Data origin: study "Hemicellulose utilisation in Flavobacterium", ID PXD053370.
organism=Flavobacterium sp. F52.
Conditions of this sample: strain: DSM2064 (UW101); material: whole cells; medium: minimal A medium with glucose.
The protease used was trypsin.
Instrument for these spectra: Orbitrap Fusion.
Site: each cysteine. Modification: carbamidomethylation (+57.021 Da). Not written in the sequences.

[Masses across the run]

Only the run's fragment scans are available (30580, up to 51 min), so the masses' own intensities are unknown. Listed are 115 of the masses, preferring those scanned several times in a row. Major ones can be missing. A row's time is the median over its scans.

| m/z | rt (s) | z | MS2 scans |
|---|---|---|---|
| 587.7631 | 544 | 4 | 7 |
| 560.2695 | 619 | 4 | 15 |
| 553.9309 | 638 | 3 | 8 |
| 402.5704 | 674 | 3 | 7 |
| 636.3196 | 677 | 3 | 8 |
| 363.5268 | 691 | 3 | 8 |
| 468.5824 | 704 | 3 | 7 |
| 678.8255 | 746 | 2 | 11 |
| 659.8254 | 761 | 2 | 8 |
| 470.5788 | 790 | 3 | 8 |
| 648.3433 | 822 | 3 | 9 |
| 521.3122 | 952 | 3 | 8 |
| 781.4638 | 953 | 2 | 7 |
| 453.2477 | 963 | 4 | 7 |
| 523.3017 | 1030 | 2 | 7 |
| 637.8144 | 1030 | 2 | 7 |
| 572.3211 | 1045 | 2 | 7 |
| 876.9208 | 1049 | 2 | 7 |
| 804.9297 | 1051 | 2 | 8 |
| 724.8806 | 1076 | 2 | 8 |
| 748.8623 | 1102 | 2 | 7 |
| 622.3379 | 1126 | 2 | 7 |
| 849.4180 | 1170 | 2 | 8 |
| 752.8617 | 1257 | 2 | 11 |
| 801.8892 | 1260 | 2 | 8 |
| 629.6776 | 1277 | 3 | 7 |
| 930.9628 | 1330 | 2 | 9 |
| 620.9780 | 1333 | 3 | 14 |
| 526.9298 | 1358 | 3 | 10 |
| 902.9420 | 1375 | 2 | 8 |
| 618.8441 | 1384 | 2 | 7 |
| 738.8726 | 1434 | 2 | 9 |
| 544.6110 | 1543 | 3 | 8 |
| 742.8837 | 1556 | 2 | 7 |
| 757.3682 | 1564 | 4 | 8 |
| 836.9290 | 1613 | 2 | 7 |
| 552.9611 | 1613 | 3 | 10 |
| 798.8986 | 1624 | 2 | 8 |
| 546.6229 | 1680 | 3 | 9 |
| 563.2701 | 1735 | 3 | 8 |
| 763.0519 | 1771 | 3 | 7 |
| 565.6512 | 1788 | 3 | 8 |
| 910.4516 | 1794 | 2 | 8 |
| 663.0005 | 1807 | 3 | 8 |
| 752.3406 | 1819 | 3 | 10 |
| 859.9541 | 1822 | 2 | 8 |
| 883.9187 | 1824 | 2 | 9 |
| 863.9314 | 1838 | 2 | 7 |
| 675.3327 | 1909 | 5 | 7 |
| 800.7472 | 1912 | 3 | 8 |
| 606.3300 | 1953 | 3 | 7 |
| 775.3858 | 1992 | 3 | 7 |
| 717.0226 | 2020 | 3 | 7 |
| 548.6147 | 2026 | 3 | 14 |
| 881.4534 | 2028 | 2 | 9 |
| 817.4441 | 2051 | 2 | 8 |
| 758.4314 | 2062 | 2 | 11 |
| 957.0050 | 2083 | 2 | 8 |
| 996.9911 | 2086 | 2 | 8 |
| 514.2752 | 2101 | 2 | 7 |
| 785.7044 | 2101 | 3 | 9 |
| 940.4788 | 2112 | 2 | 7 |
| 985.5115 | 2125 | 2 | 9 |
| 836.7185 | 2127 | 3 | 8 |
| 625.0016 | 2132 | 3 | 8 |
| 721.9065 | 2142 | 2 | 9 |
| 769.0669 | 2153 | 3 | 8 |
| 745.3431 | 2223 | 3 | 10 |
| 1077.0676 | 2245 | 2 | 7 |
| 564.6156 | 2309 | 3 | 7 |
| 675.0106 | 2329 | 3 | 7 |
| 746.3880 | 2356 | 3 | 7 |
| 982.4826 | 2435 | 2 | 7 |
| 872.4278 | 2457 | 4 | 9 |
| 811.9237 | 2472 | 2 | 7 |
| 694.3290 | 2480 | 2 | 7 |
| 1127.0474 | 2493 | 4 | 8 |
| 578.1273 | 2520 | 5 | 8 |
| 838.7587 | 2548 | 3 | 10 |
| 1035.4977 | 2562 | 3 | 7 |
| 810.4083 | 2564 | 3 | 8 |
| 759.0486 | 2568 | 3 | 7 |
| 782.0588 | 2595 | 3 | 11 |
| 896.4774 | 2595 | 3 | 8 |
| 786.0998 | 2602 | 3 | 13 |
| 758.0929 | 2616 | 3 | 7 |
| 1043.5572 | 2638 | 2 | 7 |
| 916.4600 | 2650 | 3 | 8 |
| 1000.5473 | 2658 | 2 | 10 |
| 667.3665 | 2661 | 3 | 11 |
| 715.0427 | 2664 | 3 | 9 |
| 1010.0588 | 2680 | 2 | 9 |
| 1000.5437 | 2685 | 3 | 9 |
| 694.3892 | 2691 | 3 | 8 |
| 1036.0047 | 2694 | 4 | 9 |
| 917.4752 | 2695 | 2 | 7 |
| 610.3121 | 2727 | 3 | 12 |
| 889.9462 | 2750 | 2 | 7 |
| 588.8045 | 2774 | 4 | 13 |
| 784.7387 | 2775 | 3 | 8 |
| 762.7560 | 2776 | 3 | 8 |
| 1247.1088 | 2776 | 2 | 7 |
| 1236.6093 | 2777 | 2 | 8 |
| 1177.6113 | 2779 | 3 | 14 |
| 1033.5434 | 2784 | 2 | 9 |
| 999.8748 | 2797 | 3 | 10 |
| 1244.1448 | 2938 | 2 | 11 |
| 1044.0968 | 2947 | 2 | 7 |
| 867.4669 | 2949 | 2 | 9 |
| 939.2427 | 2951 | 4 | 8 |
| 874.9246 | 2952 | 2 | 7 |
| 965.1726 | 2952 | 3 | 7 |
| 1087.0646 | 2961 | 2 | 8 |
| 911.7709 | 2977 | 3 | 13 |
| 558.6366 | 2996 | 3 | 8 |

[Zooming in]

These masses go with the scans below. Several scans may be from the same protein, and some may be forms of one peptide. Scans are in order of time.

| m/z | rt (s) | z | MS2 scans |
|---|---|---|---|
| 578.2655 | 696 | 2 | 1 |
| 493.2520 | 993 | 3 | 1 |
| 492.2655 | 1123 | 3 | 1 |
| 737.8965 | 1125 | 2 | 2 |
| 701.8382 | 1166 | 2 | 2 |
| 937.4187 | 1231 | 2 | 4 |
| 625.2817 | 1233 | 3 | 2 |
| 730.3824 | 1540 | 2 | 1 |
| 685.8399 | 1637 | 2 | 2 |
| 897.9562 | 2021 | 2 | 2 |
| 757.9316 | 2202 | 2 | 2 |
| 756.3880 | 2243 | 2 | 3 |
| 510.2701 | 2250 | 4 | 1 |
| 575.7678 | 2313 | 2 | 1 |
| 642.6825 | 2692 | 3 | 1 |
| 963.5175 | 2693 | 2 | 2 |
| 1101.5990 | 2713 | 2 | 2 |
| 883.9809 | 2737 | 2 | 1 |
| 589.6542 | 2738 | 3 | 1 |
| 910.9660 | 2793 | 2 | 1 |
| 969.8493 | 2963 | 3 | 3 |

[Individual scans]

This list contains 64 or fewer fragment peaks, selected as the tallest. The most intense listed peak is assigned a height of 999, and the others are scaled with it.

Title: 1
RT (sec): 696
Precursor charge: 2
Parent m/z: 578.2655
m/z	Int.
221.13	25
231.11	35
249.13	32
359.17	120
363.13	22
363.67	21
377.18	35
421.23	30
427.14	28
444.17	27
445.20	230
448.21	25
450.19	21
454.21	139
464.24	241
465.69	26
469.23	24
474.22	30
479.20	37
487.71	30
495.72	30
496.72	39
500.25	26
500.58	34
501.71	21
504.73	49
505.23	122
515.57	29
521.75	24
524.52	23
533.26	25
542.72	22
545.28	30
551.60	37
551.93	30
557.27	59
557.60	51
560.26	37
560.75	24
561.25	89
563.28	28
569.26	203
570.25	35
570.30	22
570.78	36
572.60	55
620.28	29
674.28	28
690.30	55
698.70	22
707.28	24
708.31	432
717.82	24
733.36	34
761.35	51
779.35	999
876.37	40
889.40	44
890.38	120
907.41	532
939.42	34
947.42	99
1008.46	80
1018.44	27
Fragment assignments: 464.24 -> y4, 708.31 -> y6 +ED, 779.35 -> y7 +A, 907.41 -> y8 +Q, 454.21 -> y8^2, 1008.46 -> y9 +T, 504.73 -> y9^2, 249.13 -> b2 +FT, 377.18 -> b3 +Q, 448.21 -> b4 +A, 561.25 -> y5-H2O, 690.30 -> y6-H2O, 761.35 -> y7-H2O, 889.40 -> y8-H2O, 890.38 -> y8-NH3, 445.20 -> y8-H2O^2, 495.72 -> y9-H2O^2, 231.11 -> b2-H2O, 359.17 -> b3-H2O, 674.28 -> b6-H2O, 569.26 -> p-H2O^2, 444.17 -> internal QAED
Peptide candidates:
1. FTQAEDSTTR (firm, 99%)

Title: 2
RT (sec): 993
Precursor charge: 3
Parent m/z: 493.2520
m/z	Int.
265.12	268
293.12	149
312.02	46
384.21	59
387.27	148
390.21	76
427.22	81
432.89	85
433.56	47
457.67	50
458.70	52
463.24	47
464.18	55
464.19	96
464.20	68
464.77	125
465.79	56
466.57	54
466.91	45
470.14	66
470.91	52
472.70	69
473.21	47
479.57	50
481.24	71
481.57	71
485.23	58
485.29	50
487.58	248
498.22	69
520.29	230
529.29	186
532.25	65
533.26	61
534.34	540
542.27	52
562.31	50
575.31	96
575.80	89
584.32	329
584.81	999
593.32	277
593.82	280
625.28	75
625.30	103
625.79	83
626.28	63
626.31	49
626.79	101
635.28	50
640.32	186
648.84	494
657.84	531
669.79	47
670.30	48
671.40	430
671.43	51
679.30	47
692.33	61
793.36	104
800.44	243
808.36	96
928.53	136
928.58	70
Fragment assignments: 387.27 -> y3 +VIR, 534.34 -> y4 +F, 671.40 -> y5 +H, 800.44 -> y6 +E, 928.53 -> y7 +K, 464.77 -> y7^2, 529.29 -> y8^2 +E, 593.32 -> y9^2 +Q, 657.84 -> y10^2 +E, 293.12 -> b2 +YE, 472.70 -> b7^2, 520.29 -> y8-H2O^2, 584.32 -> y9-H2O^2, 584.81 -> y9-NH3^2, 648.84 -> y10-H2O^2, 464.19 -> b7-NH3^2, 265.12 -> a2, 487.58 -> p-NH3^3, 542.27 -> internal KEHF, 593.82 -> y9^2 13C
Peptide candidates:
1. YEQEKEHFVIR (firm, 99%)

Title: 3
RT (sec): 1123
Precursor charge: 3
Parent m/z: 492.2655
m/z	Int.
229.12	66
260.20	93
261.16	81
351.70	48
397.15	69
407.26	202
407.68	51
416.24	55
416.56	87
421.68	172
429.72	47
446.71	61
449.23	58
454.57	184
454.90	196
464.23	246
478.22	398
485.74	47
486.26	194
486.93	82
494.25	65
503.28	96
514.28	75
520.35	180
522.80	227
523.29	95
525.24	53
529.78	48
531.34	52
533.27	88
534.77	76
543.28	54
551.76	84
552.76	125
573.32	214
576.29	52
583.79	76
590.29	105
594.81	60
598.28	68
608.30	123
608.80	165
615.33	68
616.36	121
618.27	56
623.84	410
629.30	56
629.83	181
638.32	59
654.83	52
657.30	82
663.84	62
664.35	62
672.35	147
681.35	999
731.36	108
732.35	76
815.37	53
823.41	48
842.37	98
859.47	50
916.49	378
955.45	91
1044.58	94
Fragment assignments: 260.20 -> y2 +IK, 407.26 -> y3 +F, 520.35 -> y4 +I, 859.47 -> y7 +DSH, 916.49 -> y8 +G, 1044.58 -> y9 +K, 522.80 -> y9^2, 573.32 -> y10^2 +T, 623.84 -> y11^2 +T, 681.35 -> y12^2 +D, 454.57 -> y12^3, 229.12 -> b2 +ID, 731.36 -> b7, 955.45 -> b9 +SH, 478.22 -> b9^2, 534.77 -> b10^2 +I, 608.30 -> b11^2 +F, 514.28 -> y9-NH3^2, 615.33 -> y11-NH3^2, 672.35 -> y12-H2O^2, 486.26 -> p-H2O^3, 397.15 -> internal GDSH, 454.90 -> y12^3 13C, 608.80 -> b11^2 13C
Peptide candidates:
1. IDTTKGDSHIFIK (firm, 99%)

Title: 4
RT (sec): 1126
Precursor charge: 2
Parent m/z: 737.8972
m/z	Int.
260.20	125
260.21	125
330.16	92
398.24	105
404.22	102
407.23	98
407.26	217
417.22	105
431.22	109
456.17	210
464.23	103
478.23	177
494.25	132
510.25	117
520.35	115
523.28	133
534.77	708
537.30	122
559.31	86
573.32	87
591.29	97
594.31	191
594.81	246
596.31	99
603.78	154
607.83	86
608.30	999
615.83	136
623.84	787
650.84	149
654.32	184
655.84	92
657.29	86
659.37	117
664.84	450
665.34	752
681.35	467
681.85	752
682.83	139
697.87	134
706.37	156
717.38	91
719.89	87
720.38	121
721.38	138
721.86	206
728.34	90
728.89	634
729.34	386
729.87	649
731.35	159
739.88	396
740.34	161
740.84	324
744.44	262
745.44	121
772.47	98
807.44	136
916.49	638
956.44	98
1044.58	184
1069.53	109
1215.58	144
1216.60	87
The same neutral mass as scan 3, in a different charge state and at about the same time. Shared peaks include scan 3's b11^2, y3, y4, y8, y9, y10^2, y11^2 and y12^2.
Fragment assignments: 407.26 -> y3 +FIK, 520.35 -> y4 +I, 744.44 -> y6 +SH, 916.49 -> y8 +GD, 1044.58 -> y9 +K, 573.32 -> y10^2 +T, 623.84 -> y11^2 +T, 681.35 -> y12^2 +D, 330.16 -> b3 +IDT, 431.22 -> b4 +T, 559.31 -> b5 +K, 731.35 -> b7 +GD, 478.23 -> b9^2 +SH, 534.77 -> b10^2 +I, 1215.58 -> b11 +F, 608.30 -> b11^2, 664.84 -> b12^2 +I, 655.84 -> b12-H2O^2, 728.89 -> p-H2O^2, 681.85 -> y12^2 13C
Peptide candidates:
1. IDTTKGDSHIFIK (firm, 99%)

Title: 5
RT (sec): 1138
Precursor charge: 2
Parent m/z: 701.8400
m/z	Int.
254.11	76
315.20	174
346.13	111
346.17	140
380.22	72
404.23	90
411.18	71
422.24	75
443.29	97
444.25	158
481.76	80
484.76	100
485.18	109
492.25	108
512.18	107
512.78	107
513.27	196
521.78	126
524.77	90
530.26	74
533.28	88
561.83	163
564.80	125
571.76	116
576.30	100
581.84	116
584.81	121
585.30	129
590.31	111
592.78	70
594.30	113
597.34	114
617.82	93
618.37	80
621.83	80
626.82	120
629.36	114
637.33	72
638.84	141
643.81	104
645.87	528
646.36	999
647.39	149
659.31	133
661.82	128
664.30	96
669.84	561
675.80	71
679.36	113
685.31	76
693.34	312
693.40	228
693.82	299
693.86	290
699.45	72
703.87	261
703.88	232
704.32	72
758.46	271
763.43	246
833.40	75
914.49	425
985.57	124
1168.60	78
Fragment assignments: 422.24 -> y3 +M[Oxidation]KK, 763.43 -> y6 +LDL, 1168.60 -> y9 +NYQ, 584.81 -> y9^2, 512.18 -> b4, 404.23 -> y3-H2O, 576.30 -> y9-NH3^2, 669.84 -> p-CH4SO^2, 693.34 -> p-NH3^2
Peptide candidates:
1. SM[Oxidation]NYQLDLM[Oxidation]KK (good, 90%)
Source protein: Type 11 methyltransferase (NU08_0492, A0A444W5A0, Flavobacterium anhuiense)
Apparently also in the isolation window: IPAHNIPAFKPAK/2 at m/z 702.41, with 315.20 -> y3, 533.28 -> b5, 646.36 -> b6, 758.46 -> y7

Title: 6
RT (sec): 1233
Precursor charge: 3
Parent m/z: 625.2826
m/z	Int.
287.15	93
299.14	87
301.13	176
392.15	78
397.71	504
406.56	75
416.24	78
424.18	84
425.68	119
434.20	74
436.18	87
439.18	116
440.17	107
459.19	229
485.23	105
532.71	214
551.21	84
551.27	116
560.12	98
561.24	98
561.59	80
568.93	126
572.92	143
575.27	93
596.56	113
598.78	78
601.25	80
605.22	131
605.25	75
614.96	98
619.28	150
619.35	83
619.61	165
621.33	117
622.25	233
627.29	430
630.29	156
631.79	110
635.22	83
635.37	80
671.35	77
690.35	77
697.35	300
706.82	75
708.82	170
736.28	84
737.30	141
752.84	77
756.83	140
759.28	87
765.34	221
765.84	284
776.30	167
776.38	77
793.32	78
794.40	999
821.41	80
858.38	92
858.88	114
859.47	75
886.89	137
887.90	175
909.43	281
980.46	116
Fragment assignments: 697.35 -> y6, 794.40 -> y7 +P, 397.71 -> y7^2, 909.43 -> y8 +D, 980.46 -> y9 +A, 765.34 -> y14^2, 858.38 -> y15^2 +W, 886.89 -> y16^2 +G, 459.19 -> b4, 793.32 -> b7 +YGN, 756.83 -> y14-NH3^2, 776.30 -> b7-NH3, 619.28 -> p-H2O^3, 619.61 -> p-NH3^3, 301.13 -> internal WN, 436.18 -> internal YGNT, 485.23 -> internal PGSDK, 765.84 -> y14^2 13C, 858.88 -> y15^2 13C
Peptide candidates:
1. TGWNYGNTADPGSDKYK (firm, 99%)

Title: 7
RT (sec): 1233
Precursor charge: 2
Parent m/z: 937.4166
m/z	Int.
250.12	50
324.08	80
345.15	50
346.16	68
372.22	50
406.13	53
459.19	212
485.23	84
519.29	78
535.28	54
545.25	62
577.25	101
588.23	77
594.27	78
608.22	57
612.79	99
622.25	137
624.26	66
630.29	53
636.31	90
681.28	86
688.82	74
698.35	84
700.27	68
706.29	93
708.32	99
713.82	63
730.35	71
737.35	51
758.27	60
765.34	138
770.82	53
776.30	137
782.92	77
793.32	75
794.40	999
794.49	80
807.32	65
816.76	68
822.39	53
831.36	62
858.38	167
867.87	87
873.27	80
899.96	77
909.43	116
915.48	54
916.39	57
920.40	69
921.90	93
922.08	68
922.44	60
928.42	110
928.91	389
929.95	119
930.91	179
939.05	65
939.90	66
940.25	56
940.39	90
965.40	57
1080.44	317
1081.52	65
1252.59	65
Same neutral mass as scan 6, at another charge and at about the same time. The peaks in common include that scan's b4, b7, y7, y8, y14^2 and y15^2.
Fragment assignments: 794.40 -> y7, 909.43 -> y8 +D, 1081.52 -> y10 +TA, 1252.59 -> y12 +GN, 708.32 -> y13^2 +Y, 765.34 -> y14^2 +N, 858.38 -> y15^2 +W, 345.15 -> b3 +TGW, 459.19 -> b4 +N, 622.25 -> b5 +Y, 793.32 -> b7 +GN, 965.40 -> b9 +TA, 1080.44 -> b10 +D, 535.28 -> y4-H2O, 776.30 -> b7-NH3, 594.27 -> a5, 928.42 -> p-H2O^2, 928.91 -> p-NH3^2, 485.23 -> internal PGSDK
Peptide candidates:
1. TGWNYGNTADPGSDKYK (good, 90%)

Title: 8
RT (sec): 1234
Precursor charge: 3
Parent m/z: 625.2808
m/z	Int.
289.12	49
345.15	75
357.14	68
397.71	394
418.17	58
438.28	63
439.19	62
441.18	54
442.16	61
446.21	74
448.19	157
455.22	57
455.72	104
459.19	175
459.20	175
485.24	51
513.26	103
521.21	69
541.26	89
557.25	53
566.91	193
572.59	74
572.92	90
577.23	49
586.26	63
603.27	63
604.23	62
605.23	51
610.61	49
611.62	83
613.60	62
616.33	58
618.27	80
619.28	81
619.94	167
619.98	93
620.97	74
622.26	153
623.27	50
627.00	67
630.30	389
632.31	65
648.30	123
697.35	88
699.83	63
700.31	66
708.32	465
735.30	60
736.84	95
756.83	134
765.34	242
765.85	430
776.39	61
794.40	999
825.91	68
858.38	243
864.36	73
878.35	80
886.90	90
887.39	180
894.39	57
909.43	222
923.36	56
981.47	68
Same neutral mass as scan 7, in a different charge state and at about the same time. The peaks in common include scan 7's b3, b4, b5, y7, y8, y13^2, y14^2 and y15^2.
Fragment assignments: 438.28 -> y3 +KYK, 697.35 -> y6 +GSD, 794.40 -> y7 +P, 397.71 -> y7^2, 909.43 -> y8 +D, 455.22 -> y8^2, 541.26 -> y10^2 +TA, 708.32 -> y13^2 +YGN, 765.34 -> y14^2 +N, 858.38 -> y15^2 +W, 572.59 -> y15^3, 886.90 -> y16^2 +G, 345.15 -> b3 +TGW, 459.20 -> b4 +N, 622.26 -> b5 +Y, 894.39 -> b8 +GNT, 864.36 -> b16^2, 776.39 -> y7-H2O, 446.21 -> y8-H2O^2, 618.27 -> y12-NH3^2, 756.83 -> y14-NH3^2, 441.18 -> b4-H2O, 605.23 -> b5-NH3, 619.28 -> p-H2O^3, 357.14 -> internal DPGS, 485.24 -> internal PGSDK, 521.21 -> internal GWNY, 572.92 -> y15^3 13C, 765.85 -> y14^2 13C, 887.39 -> y16^2 13C
Peptide candidates:
1. TGWNYGNTADPGSDKYK (firm, 99%)

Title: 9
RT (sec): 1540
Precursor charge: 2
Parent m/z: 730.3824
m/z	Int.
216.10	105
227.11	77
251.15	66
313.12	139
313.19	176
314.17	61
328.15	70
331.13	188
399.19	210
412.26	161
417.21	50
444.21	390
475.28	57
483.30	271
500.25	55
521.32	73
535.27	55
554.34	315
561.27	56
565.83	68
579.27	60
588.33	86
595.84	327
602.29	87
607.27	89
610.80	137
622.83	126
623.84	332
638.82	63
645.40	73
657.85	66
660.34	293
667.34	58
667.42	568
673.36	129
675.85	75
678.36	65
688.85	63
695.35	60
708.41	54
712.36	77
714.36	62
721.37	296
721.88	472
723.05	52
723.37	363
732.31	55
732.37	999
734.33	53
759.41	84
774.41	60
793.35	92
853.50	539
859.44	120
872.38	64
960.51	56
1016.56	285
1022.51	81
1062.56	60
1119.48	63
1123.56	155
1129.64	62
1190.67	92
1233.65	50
Fragment assignments: 412.26 -> y3 +HKK, 483.30 -> y4 +A, 554.34 -> y5 +A, 667.42 -> y6 +L, 853.50 -> y7 +W, 1016.56 -> y8 +Y, 1129.64 -> y9 +L, 622.83 -> y10^2 +D, 673.36 -> y11^2 +T, 216.10 -> b2 +NT, 331.13 -> b3 +D, 444.21 -> b4 +L, 607.27 -> b5 +Y, 793.35 -> b6 +W, 313.12 -> b3-H2O, 579.27 -> a5, 721.37 -> p-H2O^2, 721.88 -> p-NH3^2
Peptide candidates:
1. NTDLYWLAAHKK (firm, 99%)

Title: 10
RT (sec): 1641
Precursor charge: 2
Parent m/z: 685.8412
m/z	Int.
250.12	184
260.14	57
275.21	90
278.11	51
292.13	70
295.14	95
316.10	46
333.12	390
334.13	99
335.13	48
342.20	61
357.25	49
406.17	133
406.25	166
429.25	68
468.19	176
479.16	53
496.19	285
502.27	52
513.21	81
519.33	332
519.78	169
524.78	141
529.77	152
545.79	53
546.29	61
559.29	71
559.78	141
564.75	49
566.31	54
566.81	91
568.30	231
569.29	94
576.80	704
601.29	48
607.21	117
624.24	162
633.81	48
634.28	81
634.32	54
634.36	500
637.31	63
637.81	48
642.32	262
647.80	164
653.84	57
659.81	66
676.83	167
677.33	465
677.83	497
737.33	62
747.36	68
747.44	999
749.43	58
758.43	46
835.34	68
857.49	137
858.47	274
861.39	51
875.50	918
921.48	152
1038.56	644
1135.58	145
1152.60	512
Fragment assignments: 406.25 -> y3 +MKK, 519.33 -> y4 +L, 634.36 -> y5 +D, 747.44 -> y6 +L, 875.50 -> y7 +Q, 1038.56 -> y8 +Y, 519.78 -> y8^2, 1152.60 -> y9 +N, 576.80 -> y9^2, 642.32 -> y10^2 +M, 333.12 -> b3 +SMN, 496.19 -> b4 +Y, 624.24 -> b5 +Q, 737.33 -> b6 +L, 857.49 -> y7-H2O, 858.47 -> y7-NH3, 429.25 -> y7-H2O^2, 1135.58 -> y9-NH3, 568.30 -> y9-NH3^2, 633.81 -> y10-NH3^2, 316.10 -> b3-NH3, 479.16 -> b4-NH3, 607.21 -> b5-NH3, 468.19 -> a4, 676.83 -> p-H2O^2, 677.33 -> p-NH3^2, 250.12 -> internal NY-CO, 260.14 -> internal MK, 278.11 -> internal NY, 292.13 -> internal YQ, 342.20 -> internal LDL, 406.17 -> internal NYQ, 634.32 -> y10-NH3^2 13C, 677.83 -> p-NH3^2 13C
Peptide candidates:
1. SMNYQLDLMKK (firm, 99%)
Source protein: Type 11 methyltransferase (NU08_0492, A0A444W5A0, Flavobacterium anhuiense)

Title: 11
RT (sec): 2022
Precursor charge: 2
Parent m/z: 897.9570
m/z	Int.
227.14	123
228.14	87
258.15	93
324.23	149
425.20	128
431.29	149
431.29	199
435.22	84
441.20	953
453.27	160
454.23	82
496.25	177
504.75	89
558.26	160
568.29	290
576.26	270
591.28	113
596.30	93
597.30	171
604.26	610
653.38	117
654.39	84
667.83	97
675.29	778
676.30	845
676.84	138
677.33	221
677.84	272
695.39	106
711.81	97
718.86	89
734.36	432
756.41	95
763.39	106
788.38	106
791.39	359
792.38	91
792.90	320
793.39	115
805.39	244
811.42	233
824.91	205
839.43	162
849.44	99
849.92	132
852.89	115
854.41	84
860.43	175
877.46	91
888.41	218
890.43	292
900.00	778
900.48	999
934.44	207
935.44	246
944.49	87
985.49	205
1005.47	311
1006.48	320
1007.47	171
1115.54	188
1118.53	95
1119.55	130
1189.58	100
Fragment assignments: none made
Peptide candidates: no confident match

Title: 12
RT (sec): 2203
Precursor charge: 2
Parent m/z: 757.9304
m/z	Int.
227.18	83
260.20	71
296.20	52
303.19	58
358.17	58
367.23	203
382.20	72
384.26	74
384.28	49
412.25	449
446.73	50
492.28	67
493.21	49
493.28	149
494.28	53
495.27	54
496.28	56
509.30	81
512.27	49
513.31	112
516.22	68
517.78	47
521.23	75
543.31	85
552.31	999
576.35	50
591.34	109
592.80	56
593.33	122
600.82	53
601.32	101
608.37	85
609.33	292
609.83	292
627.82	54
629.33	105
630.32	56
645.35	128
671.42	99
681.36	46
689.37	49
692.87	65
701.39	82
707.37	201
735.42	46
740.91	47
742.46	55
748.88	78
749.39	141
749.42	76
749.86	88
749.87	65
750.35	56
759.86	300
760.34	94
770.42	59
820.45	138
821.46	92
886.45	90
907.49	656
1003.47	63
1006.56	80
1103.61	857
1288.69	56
Fragment assignments: 260.20 -> y2 +IK, 492.28 -> y4 +TM, 593.33 -> y5 +T, 707.37 -> y6 +N, 820.45 -> y7 +I, 907.49 -> y8 +S, 1006.56 -> y9 +V, 1103.61 -> y10 +P, 552.31 -> y10^2, 609.33 -> y11^2 +N, 1288.69 -> y12 +A, 701.39 -> y13^2 +L, 227.18 -> b2 +LL, 412.25 -> b4 +AN, 509.30 -> b5 +P, 608.37 -> b6 +V, 689.37 -> y6-H2O, 495.27 -> y9-NH3^2, 543.31 -> y10-H2O^2, 600.82 -> y11-NH3^2, 692.87 -> y13-NH3^2, 591.34 -> b6-NH3, 384.26 -> a4, 749.42 -> p-NH3^2, 609.83 -> y11^2 13C
Peptide candidates:
1. LLANPVSINTTMIK (firm, 99%)

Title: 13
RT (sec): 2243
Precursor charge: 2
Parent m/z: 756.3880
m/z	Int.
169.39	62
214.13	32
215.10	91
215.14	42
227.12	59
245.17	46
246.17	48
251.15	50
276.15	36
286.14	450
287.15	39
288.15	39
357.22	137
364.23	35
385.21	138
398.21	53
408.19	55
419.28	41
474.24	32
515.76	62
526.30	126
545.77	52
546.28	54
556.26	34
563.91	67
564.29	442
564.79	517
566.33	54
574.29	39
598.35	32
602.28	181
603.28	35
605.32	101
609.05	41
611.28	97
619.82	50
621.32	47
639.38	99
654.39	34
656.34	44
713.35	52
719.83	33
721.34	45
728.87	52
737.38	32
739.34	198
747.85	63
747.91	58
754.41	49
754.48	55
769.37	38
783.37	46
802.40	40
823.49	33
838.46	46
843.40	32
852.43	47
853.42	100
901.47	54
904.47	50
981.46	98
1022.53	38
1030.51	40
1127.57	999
Fragment assignments: 276.15 -> y2 +EK, 526.30 -> y4 +HI, 639.38 -> y5 +L, 754.41 -> y6 +D, 901.47 -> y7 +F, 1030.51 -> y8 +E, 515.76 -> y8^2, 1127.57 -> y9 +P, 564.29 -> y9^2, 215.10 -> b2 +DV, 286.14 -> b3 +A, 385.21 -> b4 +V, 737.38 -> y6-NH3, 605.32 -> y10-NH3^2, 251.15 -> internal LH, 364.23 -> internal LHI, 602.28 -> internal PEFDL, 739.34 -> internal PEFDLH, 564.79 -> y9^2 13C
Peptide candidates:
1. DVAVPEFDLHIEK (firm, 99%)

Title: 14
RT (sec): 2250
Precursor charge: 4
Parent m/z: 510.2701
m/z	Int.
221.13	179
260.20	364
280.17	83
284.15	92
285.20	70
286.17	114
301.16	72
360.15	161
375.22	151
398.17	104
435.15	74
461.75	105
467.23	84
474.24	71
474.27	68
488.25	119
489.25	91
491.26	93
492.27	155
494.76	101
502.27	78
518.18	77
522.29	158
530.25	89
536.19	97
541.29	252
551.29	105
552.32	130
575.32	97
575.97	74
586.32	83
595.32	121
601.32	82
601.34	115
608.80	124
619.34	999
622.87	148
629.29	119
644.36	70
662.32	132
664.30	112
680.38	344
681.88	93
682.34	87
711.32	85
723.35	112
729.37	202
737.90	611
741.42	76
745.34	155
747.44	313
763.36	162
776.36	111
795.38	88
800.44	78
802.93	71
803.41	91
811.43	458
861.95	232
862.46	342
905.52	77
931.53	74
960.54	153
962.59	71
Fragment assignments: 260.20 -> y2 +IK, 375.22 -> y3 +D, 522.29 -> y4 +F, 619.34 -> y5 +P, 747.44 -> y6 +K, 960.54 -> y8 +NV, 622.87 -> y11^2 +GKV, 680.38 -> y12^2 +D, 737.90 -> y13^2 +D, 492.27 -> y13^3, 811.43 -> y14^2 +F, 541.29 -> y14^3, 861.95 -> y15^2 +T, 601.34 -> y5-H2O, 729.37 -> y13-NH3^2, 802.93 -> y14-NH3^2, 286.17 -> internal ALT, 360.15 -> internal PFD, 435.15 -> internal FDDG, 862.46 -> y15^2 13C
Peptide candidates:
1. MALTFDDGKVNVKPFDIK (firm, 99%)

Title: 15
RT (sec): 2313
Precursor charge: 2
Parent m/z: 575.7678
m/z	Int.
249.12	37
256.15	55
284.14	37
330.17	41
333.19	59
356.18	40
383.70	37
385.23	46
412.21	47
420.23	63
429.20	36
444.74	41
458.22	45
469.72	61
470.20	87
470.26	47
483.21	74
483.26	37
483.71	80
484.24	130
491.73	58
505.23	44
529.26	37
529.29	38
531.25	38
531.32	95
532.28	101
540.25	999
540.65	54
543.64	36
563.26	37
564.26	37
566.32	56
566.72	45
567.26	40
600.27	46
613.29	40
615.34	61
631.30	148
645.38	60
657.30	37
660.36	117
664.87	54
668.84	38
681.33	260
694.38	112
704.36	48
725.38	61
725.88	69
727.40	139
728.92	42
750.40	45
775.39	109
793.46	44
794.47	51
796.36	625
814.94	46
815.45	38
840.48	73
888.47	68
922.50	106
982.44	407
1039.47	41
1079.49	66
Fragment assignments: 333.19 -> y2 +WK, 420.23 -> y3 +S, 681.33 -> y6 +GGF, 796.36 -> y7 +D, 982.44 -> y8 +W, 491.73 -> y8^2, 1079.49 -> y9 +P, 540.25 -> y9^2, 470.20 -> b4, 483.21 -> y8-NH3^2, 531.25 -> y9-H2O^2, 567.26 -> p-NH3^2, 284.14 -> internal PW, 483.71 -> y8-NH3^2 13C
Peptide candidates:
1. APWDGGFSWK (firm, 99%)
Source protein: Aminopeptidase N (pepN_4, A0AAC9GJZ6, Flavobacterium anhuiense)

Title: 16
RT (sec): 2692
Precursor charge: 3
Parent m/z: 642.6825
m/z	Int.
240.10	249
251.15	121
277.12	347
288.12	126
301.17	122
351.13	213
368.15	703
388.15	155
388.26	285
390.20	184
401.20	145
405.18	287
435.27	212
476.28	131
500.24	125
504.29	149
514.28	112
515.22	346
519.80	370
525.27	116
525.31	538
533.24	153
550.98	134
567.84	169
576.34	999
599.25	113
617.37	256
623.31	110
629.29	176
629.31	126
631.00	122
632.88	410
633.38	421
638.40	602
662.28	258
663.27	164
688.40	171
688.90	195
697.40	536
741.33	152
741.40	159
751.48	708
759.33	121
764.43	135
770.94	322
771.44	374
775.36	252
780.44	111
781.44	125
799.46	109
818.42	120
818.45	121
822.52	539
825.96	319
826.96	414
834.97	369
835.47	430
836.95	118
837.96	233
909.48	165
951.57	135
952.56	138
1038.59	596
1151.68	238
Fragment assignments: 388.26 -> y4, 525.31 -> y5 +H, 638.40 -> y6 +I, 751.48 -> y7 +I, 822.52 -> y8 +A, 951.57 -> y9 +E, 476.28 -> y9^2, 1038.59 -> y10 +S, 519.80 -> y10^2, 1151.68 -> y11 +L, 576.34 -> y11^2, 632.88 -> y12^2 +I, 697.40 -> y13^2 +E, 770.94 -> y14^2 +F, 834.97 -> y15^2 +Q, 662.28 -> b5, 775.36 -> b6 +I, 688.40 -> y13-H2O^2, 688.90 -> y13-NH3^2, 825.96 -> y15-H2O^2, 240.10 -> b2-H2O, 368.15 -> b3-H2O, 515.22 -> b4-H2O, 251.15 -> internal IH, 277.12 -> internal FE, 288.12 -> internal SEA, 390.20 -> internal FEI, 401.20 -> internal LSEA, 405.18 -> internal QFE, 435.27 -> internal AIIH, 633.38 -> y12^2 13C, 771.44 -> y14^2 13C, 835.47 -> y15^2 13C
Peptide candidates:
1. EQQFEILSEAIIHLAGK (firm, 99%)

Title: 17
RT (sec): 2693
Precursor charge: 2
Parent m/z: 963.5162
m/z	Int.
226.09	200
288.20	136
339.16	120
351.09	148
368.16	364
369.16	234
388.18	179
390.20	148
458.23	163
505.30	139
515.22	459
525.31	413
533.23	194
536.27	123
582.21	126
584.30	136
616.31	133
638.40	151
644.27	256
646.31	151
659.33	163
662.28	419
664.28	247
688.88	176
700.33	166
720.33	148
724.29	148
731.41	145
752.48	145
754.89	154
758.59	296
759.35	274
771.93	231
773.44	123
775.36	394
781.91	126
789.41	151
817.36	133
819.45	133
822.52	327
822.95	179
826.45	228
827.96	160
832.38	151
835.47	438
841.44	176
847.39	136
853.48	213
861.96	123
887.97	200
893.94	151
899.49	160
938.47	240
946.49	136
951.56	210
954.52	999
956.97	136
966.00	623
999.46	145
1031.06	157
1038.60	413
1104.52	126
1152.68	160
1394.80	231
The same neutral mass as scan 16, in a different charge state and at about the same time. The peaks in common include that scan's b5, b6, y5, y6, y8, y9 and y10.
Fragment assignments: 525.31 -> y5, 638.40 -> y6 +I, 822.52 -> y8 +AI, 951.56 -> y9 +E, 1038.60 -> y10 +S, 533.23 -> b4, 662.28 -> b5 +E, 775.36 -> b6 +I, 1104.52 -> b9 +LSE, 826.45 -> b14^2, 861.96 -> b15^2 +A, 368.16 -> b3-H2O, 515.22 -> b4-H2O, 644.27 -> b5-H2O, 954.52 -> p-H2O^2, 390.20 -> internal FEI
Peptide candidates:
1. EQQFEILSEAIIHLAGK (firm, 99%)

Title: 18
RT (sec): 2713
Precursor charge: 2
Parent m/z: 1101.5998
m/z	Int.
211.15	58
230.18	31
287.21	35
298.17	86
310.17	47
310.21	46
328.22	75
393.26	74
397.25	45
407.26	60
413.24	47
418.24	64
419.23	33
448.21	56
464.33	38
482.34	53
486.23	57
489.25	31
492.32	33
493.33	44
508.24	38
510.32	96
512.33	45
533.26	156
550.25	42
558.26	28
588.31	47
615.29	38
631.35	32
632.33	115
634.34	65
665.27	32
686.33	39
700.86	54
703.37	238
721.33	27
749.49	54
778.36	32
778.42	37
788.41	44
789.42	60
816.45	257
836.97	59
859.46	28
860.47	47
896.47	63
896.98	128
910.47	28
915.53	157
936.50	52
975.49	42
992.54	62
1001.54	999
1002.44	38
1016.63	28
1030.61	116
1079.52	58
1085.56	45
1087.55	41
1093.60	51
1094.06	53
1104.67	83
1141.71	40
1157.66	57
Fragment assignments: 418.24 -> y3 +KDR, 533.26 -> y4 +D, 632.33 -> y5 +V, 703.37 -> y6 +A, 816.45 -> y7 +L, 915.53 -> y8 +V, 1141.71 -> y10 +LI, 896.47 -> y16^2, 1001.54 -> y18^2 +PL, 298.17 -> b3 +SIP, 510.32 -> b5 +LV, 788.41 -> b7 +YD, 859.46 -> b8 +A, 686.33 -> y6-NH3, 992.54 -> y18-H2O^2, 492.32 -> b5-H2O, 310.21 -> internal PLV, 896.98 -> y16^2 13C
Peptide candidates:
1. SIPLVYDASDLIVLAVDKDR (firm, 99%)

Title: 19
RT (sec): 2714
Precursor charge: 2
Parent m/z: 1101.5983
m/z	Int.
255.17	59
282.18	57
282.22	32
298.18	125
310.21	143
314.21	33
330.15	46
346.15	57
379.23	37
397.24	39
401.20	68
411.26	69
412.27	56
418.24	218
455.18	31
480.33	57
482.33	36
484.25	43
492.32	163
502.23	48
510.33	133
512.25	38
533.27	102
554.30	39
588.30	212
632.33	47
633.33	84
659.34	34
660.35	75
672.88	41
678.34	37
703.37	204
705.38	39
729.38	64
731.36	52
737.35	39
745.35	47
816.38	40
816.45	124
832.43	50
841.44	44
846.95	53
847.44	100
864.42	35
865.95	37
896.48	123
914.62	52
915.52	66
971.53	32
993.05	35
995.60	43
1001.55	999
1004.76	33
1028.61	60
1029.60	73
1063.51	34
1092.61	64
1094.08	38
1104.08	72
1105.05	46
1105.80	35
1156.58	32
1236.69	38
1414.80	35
The same precursor as scan 18 and at about the same time. Shared peaks include scan 18's y3, y4, y5, y6, y7, y8, y16^2 and y18^2.
Fragment assignments: 418.24 -> y3 +KDR, 533.27 -> y4 +D, 632.33 -> y5 +V, 703.37 -> y6 +A, 816.45 -> y7 +L, 915.52 -> y8 +V, 1028.61 -> y9 +I, 1414.80 -> y13, 846.95 -> y15^2 +YD, 896.48 -> y16^2 +V, 1001.55 -> y18^2 +PL, 298.18 -> b3 +SIP, 411.26 -> b4 +L, 510.33 -> b5 +V, 993.05 -> y18-NH3^2, 492.32 -> b5-H2O, 841.44 -> b8-H2O, 1156.58 -> b11-H2O, 1092.61 -> p-H2O^2, 310.21 -> internal PLV, 659.34 -> internal PLVYDA, 847.44 -> y15^2 13C, 1029.60 -> y9 13C
Peptide candidates:
1. SIPLVYDASDLIVLAVDKDR (firm, 99%)

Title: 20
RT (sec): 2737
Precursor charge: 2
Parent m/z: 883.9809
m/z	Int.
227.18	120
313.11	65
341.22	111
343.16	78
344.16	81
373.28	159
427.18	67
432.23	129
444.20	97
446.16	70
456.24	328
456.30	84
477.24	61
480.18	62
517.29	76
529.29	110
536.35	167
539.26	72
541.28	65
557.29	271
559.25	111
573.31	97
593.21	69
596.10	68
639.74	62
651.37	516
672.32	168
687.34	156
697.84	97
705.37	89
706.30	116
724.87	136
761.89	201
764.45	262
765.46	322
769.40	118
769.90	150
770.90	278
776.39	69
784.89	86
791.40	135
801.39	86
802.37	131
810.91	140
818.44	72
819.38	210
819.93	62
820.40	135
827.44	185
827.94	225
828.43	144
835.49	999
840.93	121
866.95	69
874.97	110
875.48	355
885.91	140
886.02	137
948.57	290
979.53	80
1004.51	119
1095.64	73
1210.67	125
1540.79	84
Fragment assignments: 373.28 -> y3 +LLK, 536.35 -> y4 +Y, 651.37 -> y5 +D, 764.45 -> y6 +I, 835.49 -> y7 +A, 948.57 -> y8 +L, 1095.64 -> y9 +F, 1210.67 -> y10 +D, 1540.79 -> y13 +NDT, 770.90 -> y13^2, 827.44 -> y14^2 +L, 227.18 -> b2 +IL, 341.22 -> b3 +N, 456.24 -> b4 +D, 557.29 -> b5 +T, 672.32 -> b6 +D, 819.38 -> b7 +F, 705.37 -> y12-NH3^2, 761.89 -> y13-H2O^2, 818.44 -> y14-H2O^2, 802.37 -> b7-NH3, 529.29 -> a5, 874.97 -> p-H2O^2, 875.48 -> p-NH3^2, 343.16 -> internal LND, 477.24 -> internal TDFL, 827.94 -> y14^2 13C
Peptide candidates:
1. ILNDTDFLAIDYLLK (firm, 99%)
Source protein: Uncharacterized protein (SAMN02927916_0447, A0ABY0L6M8, Flavobacterium anhuiense)

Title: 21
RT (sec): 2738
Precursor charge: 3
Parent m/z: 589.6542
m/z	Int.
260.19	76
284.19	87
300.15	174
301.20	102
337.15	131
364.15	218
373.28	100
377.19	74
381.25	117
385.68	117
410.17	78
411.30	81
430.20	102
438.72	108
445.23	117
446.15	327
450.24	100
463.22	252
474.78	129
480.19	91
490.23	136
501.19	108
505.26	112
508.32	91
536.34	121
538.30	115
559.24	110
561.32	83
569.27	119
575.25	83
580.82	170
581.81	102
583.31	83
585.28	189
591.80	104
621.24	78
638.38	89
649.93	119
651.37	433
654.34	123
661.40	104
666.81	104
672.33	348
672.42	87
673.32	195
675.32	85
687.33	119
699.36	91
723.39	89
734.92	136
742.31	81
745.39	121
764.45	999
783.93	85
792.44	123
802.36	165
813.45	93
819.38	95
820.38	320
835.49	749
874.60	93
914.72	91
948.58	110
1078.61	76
Same neutral mass as scan 20, at another charge and at about the same time. The peaks in common include that scan's b6, b7, y3, y4, y5, y6, y7 and y8.
Fragment assignments: 260.19 -> y2 +LK, 373.28 -> y3 +L, 536.34 -> y4 +Y, 651.37 -> y5 +D, 764.45 -> y6 +I, 835.49 -> y7 +A, 948.58 -> y8 +L, 672.33 -> b6, 819.38 -> b7 +F, 1078.61 -> y9-NH3, 802.36 -> b7-NH3, 300.15 -> internal AID, 364.15 -> internal TDF, 446.15 -> internal NDTD, 463.22 -> internal AIDY, 505.26 -> internal IDYL
Peptide candidates:
1. ILNDTDFLAIDYLLK (firm, 99%)
Source protein: Uncharacterized protein (SAMN02927916_0447, A0ABY0L6M8, Flavobacterium anhuiense)

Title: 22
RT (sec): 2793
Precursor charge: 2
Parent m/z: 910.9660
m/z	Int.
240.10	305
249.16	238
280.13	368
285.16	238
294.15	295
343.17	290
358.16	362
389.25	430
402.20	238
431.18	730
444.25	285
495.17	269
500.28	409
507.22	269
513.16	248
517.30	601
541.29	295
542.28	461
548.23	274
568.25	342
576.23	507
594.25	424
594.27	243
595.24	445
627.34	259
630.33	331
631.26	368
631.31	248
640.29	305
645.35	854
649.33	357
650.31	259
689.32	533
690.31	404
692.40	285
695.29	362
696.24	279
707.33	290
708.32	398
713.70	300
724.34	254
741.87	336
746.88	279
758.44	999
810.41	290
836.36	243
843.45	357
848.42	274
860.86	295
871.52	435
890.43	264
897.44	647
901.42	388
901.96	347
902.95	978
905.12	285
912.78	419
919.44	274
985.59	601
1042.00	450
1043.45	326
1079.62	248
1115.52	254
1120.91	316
Fragment assignments: 389.25 -> y3 +LEK, 517.30 -> y4 +Q, 645.35 -> y5 +Q, 758.44 -> y6 +L, 871.52 -> y7 +I, 985.59 -> y8 +N, 431.18 -> b4, 594.25 -> b5 +Y, 707.33 -> b6 +L, 836.36 -> b7 +E, 500.28 -> y4-NH3, 627.34 -> y5-H2O, 576.23 -> b5-H2O, 689.32 -> b6-H2O, 901.96 -> p-H2O^2
Peptide candidates:
1. TVDDYLENILQQLEK (firm, 99%)

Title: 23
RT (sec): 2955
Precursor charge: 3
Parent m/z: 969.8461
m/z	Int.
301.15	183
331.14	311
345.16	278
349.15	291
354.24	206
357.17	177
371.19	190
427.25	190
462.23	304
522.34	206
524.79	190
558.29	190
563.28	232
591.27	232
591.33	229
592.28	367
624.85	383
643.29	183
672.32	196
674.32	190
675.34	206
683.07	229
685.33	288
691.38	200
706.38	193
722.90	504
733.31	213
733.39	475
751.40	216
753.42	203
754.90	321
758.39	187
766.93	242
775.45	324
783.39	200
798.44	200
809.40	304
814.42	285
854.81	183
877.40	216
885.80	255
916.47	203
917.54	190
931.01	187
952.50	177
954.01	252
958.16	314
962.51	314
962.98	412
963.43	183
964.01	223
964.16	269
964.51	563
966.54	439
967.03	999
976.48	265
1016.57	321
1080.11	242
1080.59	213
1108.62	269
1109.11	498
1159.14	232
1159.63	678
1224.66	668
Fragment assignments: 691.38 -> y6, 917.54 -> y8 +LI, 931.01 -> y17^2, 966.54 -> y18^2 +A, 1080.11 -> y20^2 +QV, 1108.62 -> y21^2 +G, 1159.14 -> y22^2 +T, 349.15 -> b3 +FSN, 462.23 -> b4 +L, 591.27 -> b5 +E, 877.40 -> b8 +TGQ, 976.48 -> b9 +V, 331.14 -> b3-H2O, 674.32 -> b6-H2O, 964.16 -> p-NH3^3, 967.03 -> y18^2 13C
Peptide candidates:
1. FSNLETGQVATIDATISLELITEASKR (good, 90%)
Source protein: Type 11 methyltransferase (NU08_0492, A0A444W5A0, Flavobacterium anhuiense)

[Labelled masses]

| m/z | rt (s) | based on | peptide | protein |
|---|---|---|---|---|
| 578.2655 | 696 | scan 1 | FTQAEDSTTR | - |
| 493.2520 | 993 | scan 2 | YEQEKEHFVIR | - |
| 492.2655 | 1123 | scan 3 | IDTTKGDSHIFIK | - |
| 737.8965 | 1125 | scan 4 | IDTTKGDSHIFIK | - |
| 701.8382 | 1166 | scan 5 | SM[Oxidation]NYQLDLM[Oxidation]KK | Type 11 methyltransferase (A0A444W5A0) |
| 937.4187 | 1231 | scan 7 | TGWNYGNTADPGSDKYK | - |
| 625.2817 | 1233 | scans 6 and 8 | TGWNYGNTADPGSDKYK | - |
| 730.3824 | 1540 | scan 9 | NTDLYWLAAHKK | - |
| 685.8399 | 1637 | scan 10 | SMNYQLDLMKK | Type 11 methyltransferase (A0A444W5A0) |
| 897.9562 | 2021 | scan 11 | unlabelled | - |
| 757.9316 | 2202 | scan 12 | LLANPVSINTTMIK | - |
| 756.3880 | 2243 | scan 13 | DVAVPEFDLHIEK | - |
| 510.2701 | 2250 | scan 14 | MALTFDDGKVNVKPFDIK | - |
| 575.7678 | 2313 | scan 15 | APWDGGFSWK | Aminopeptidase N (A0AAC9GJZ6) |
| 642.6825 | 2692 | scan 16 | EQQFEILSEAIIHLAGK | - |
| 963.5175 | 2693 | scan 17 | EQQFEILSEAIIHLAGK | - |
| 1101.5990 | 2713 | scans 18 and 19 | SIPLVYDASDLIVLAVDKDR | - |
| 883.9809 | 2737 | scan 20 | ILNDTDFLAIDYLLK | Uncharacterized protein (A0ABY0L6M8) |
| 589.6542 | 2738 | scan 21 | ILNDTDFLAIDYLLK | Uncharacterized protein (A0ABY0L6M8) |
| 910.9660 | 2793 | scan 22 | TVDDYLENILQQLEK | - |
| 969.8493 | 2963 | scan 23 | FSNLETGQVATIDATISLELITEASKR | Type 11 methyltransferase (A0A444W5A0) |

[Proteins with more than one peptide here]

- Scans 5, 10 and 23: 2 peptides of Type 11 methyltransferase (NU08_0492, A0A444W5A0, Flavobacterium anhuiense). These scans cover residues 20-46 and 203-213 of its 235 residues.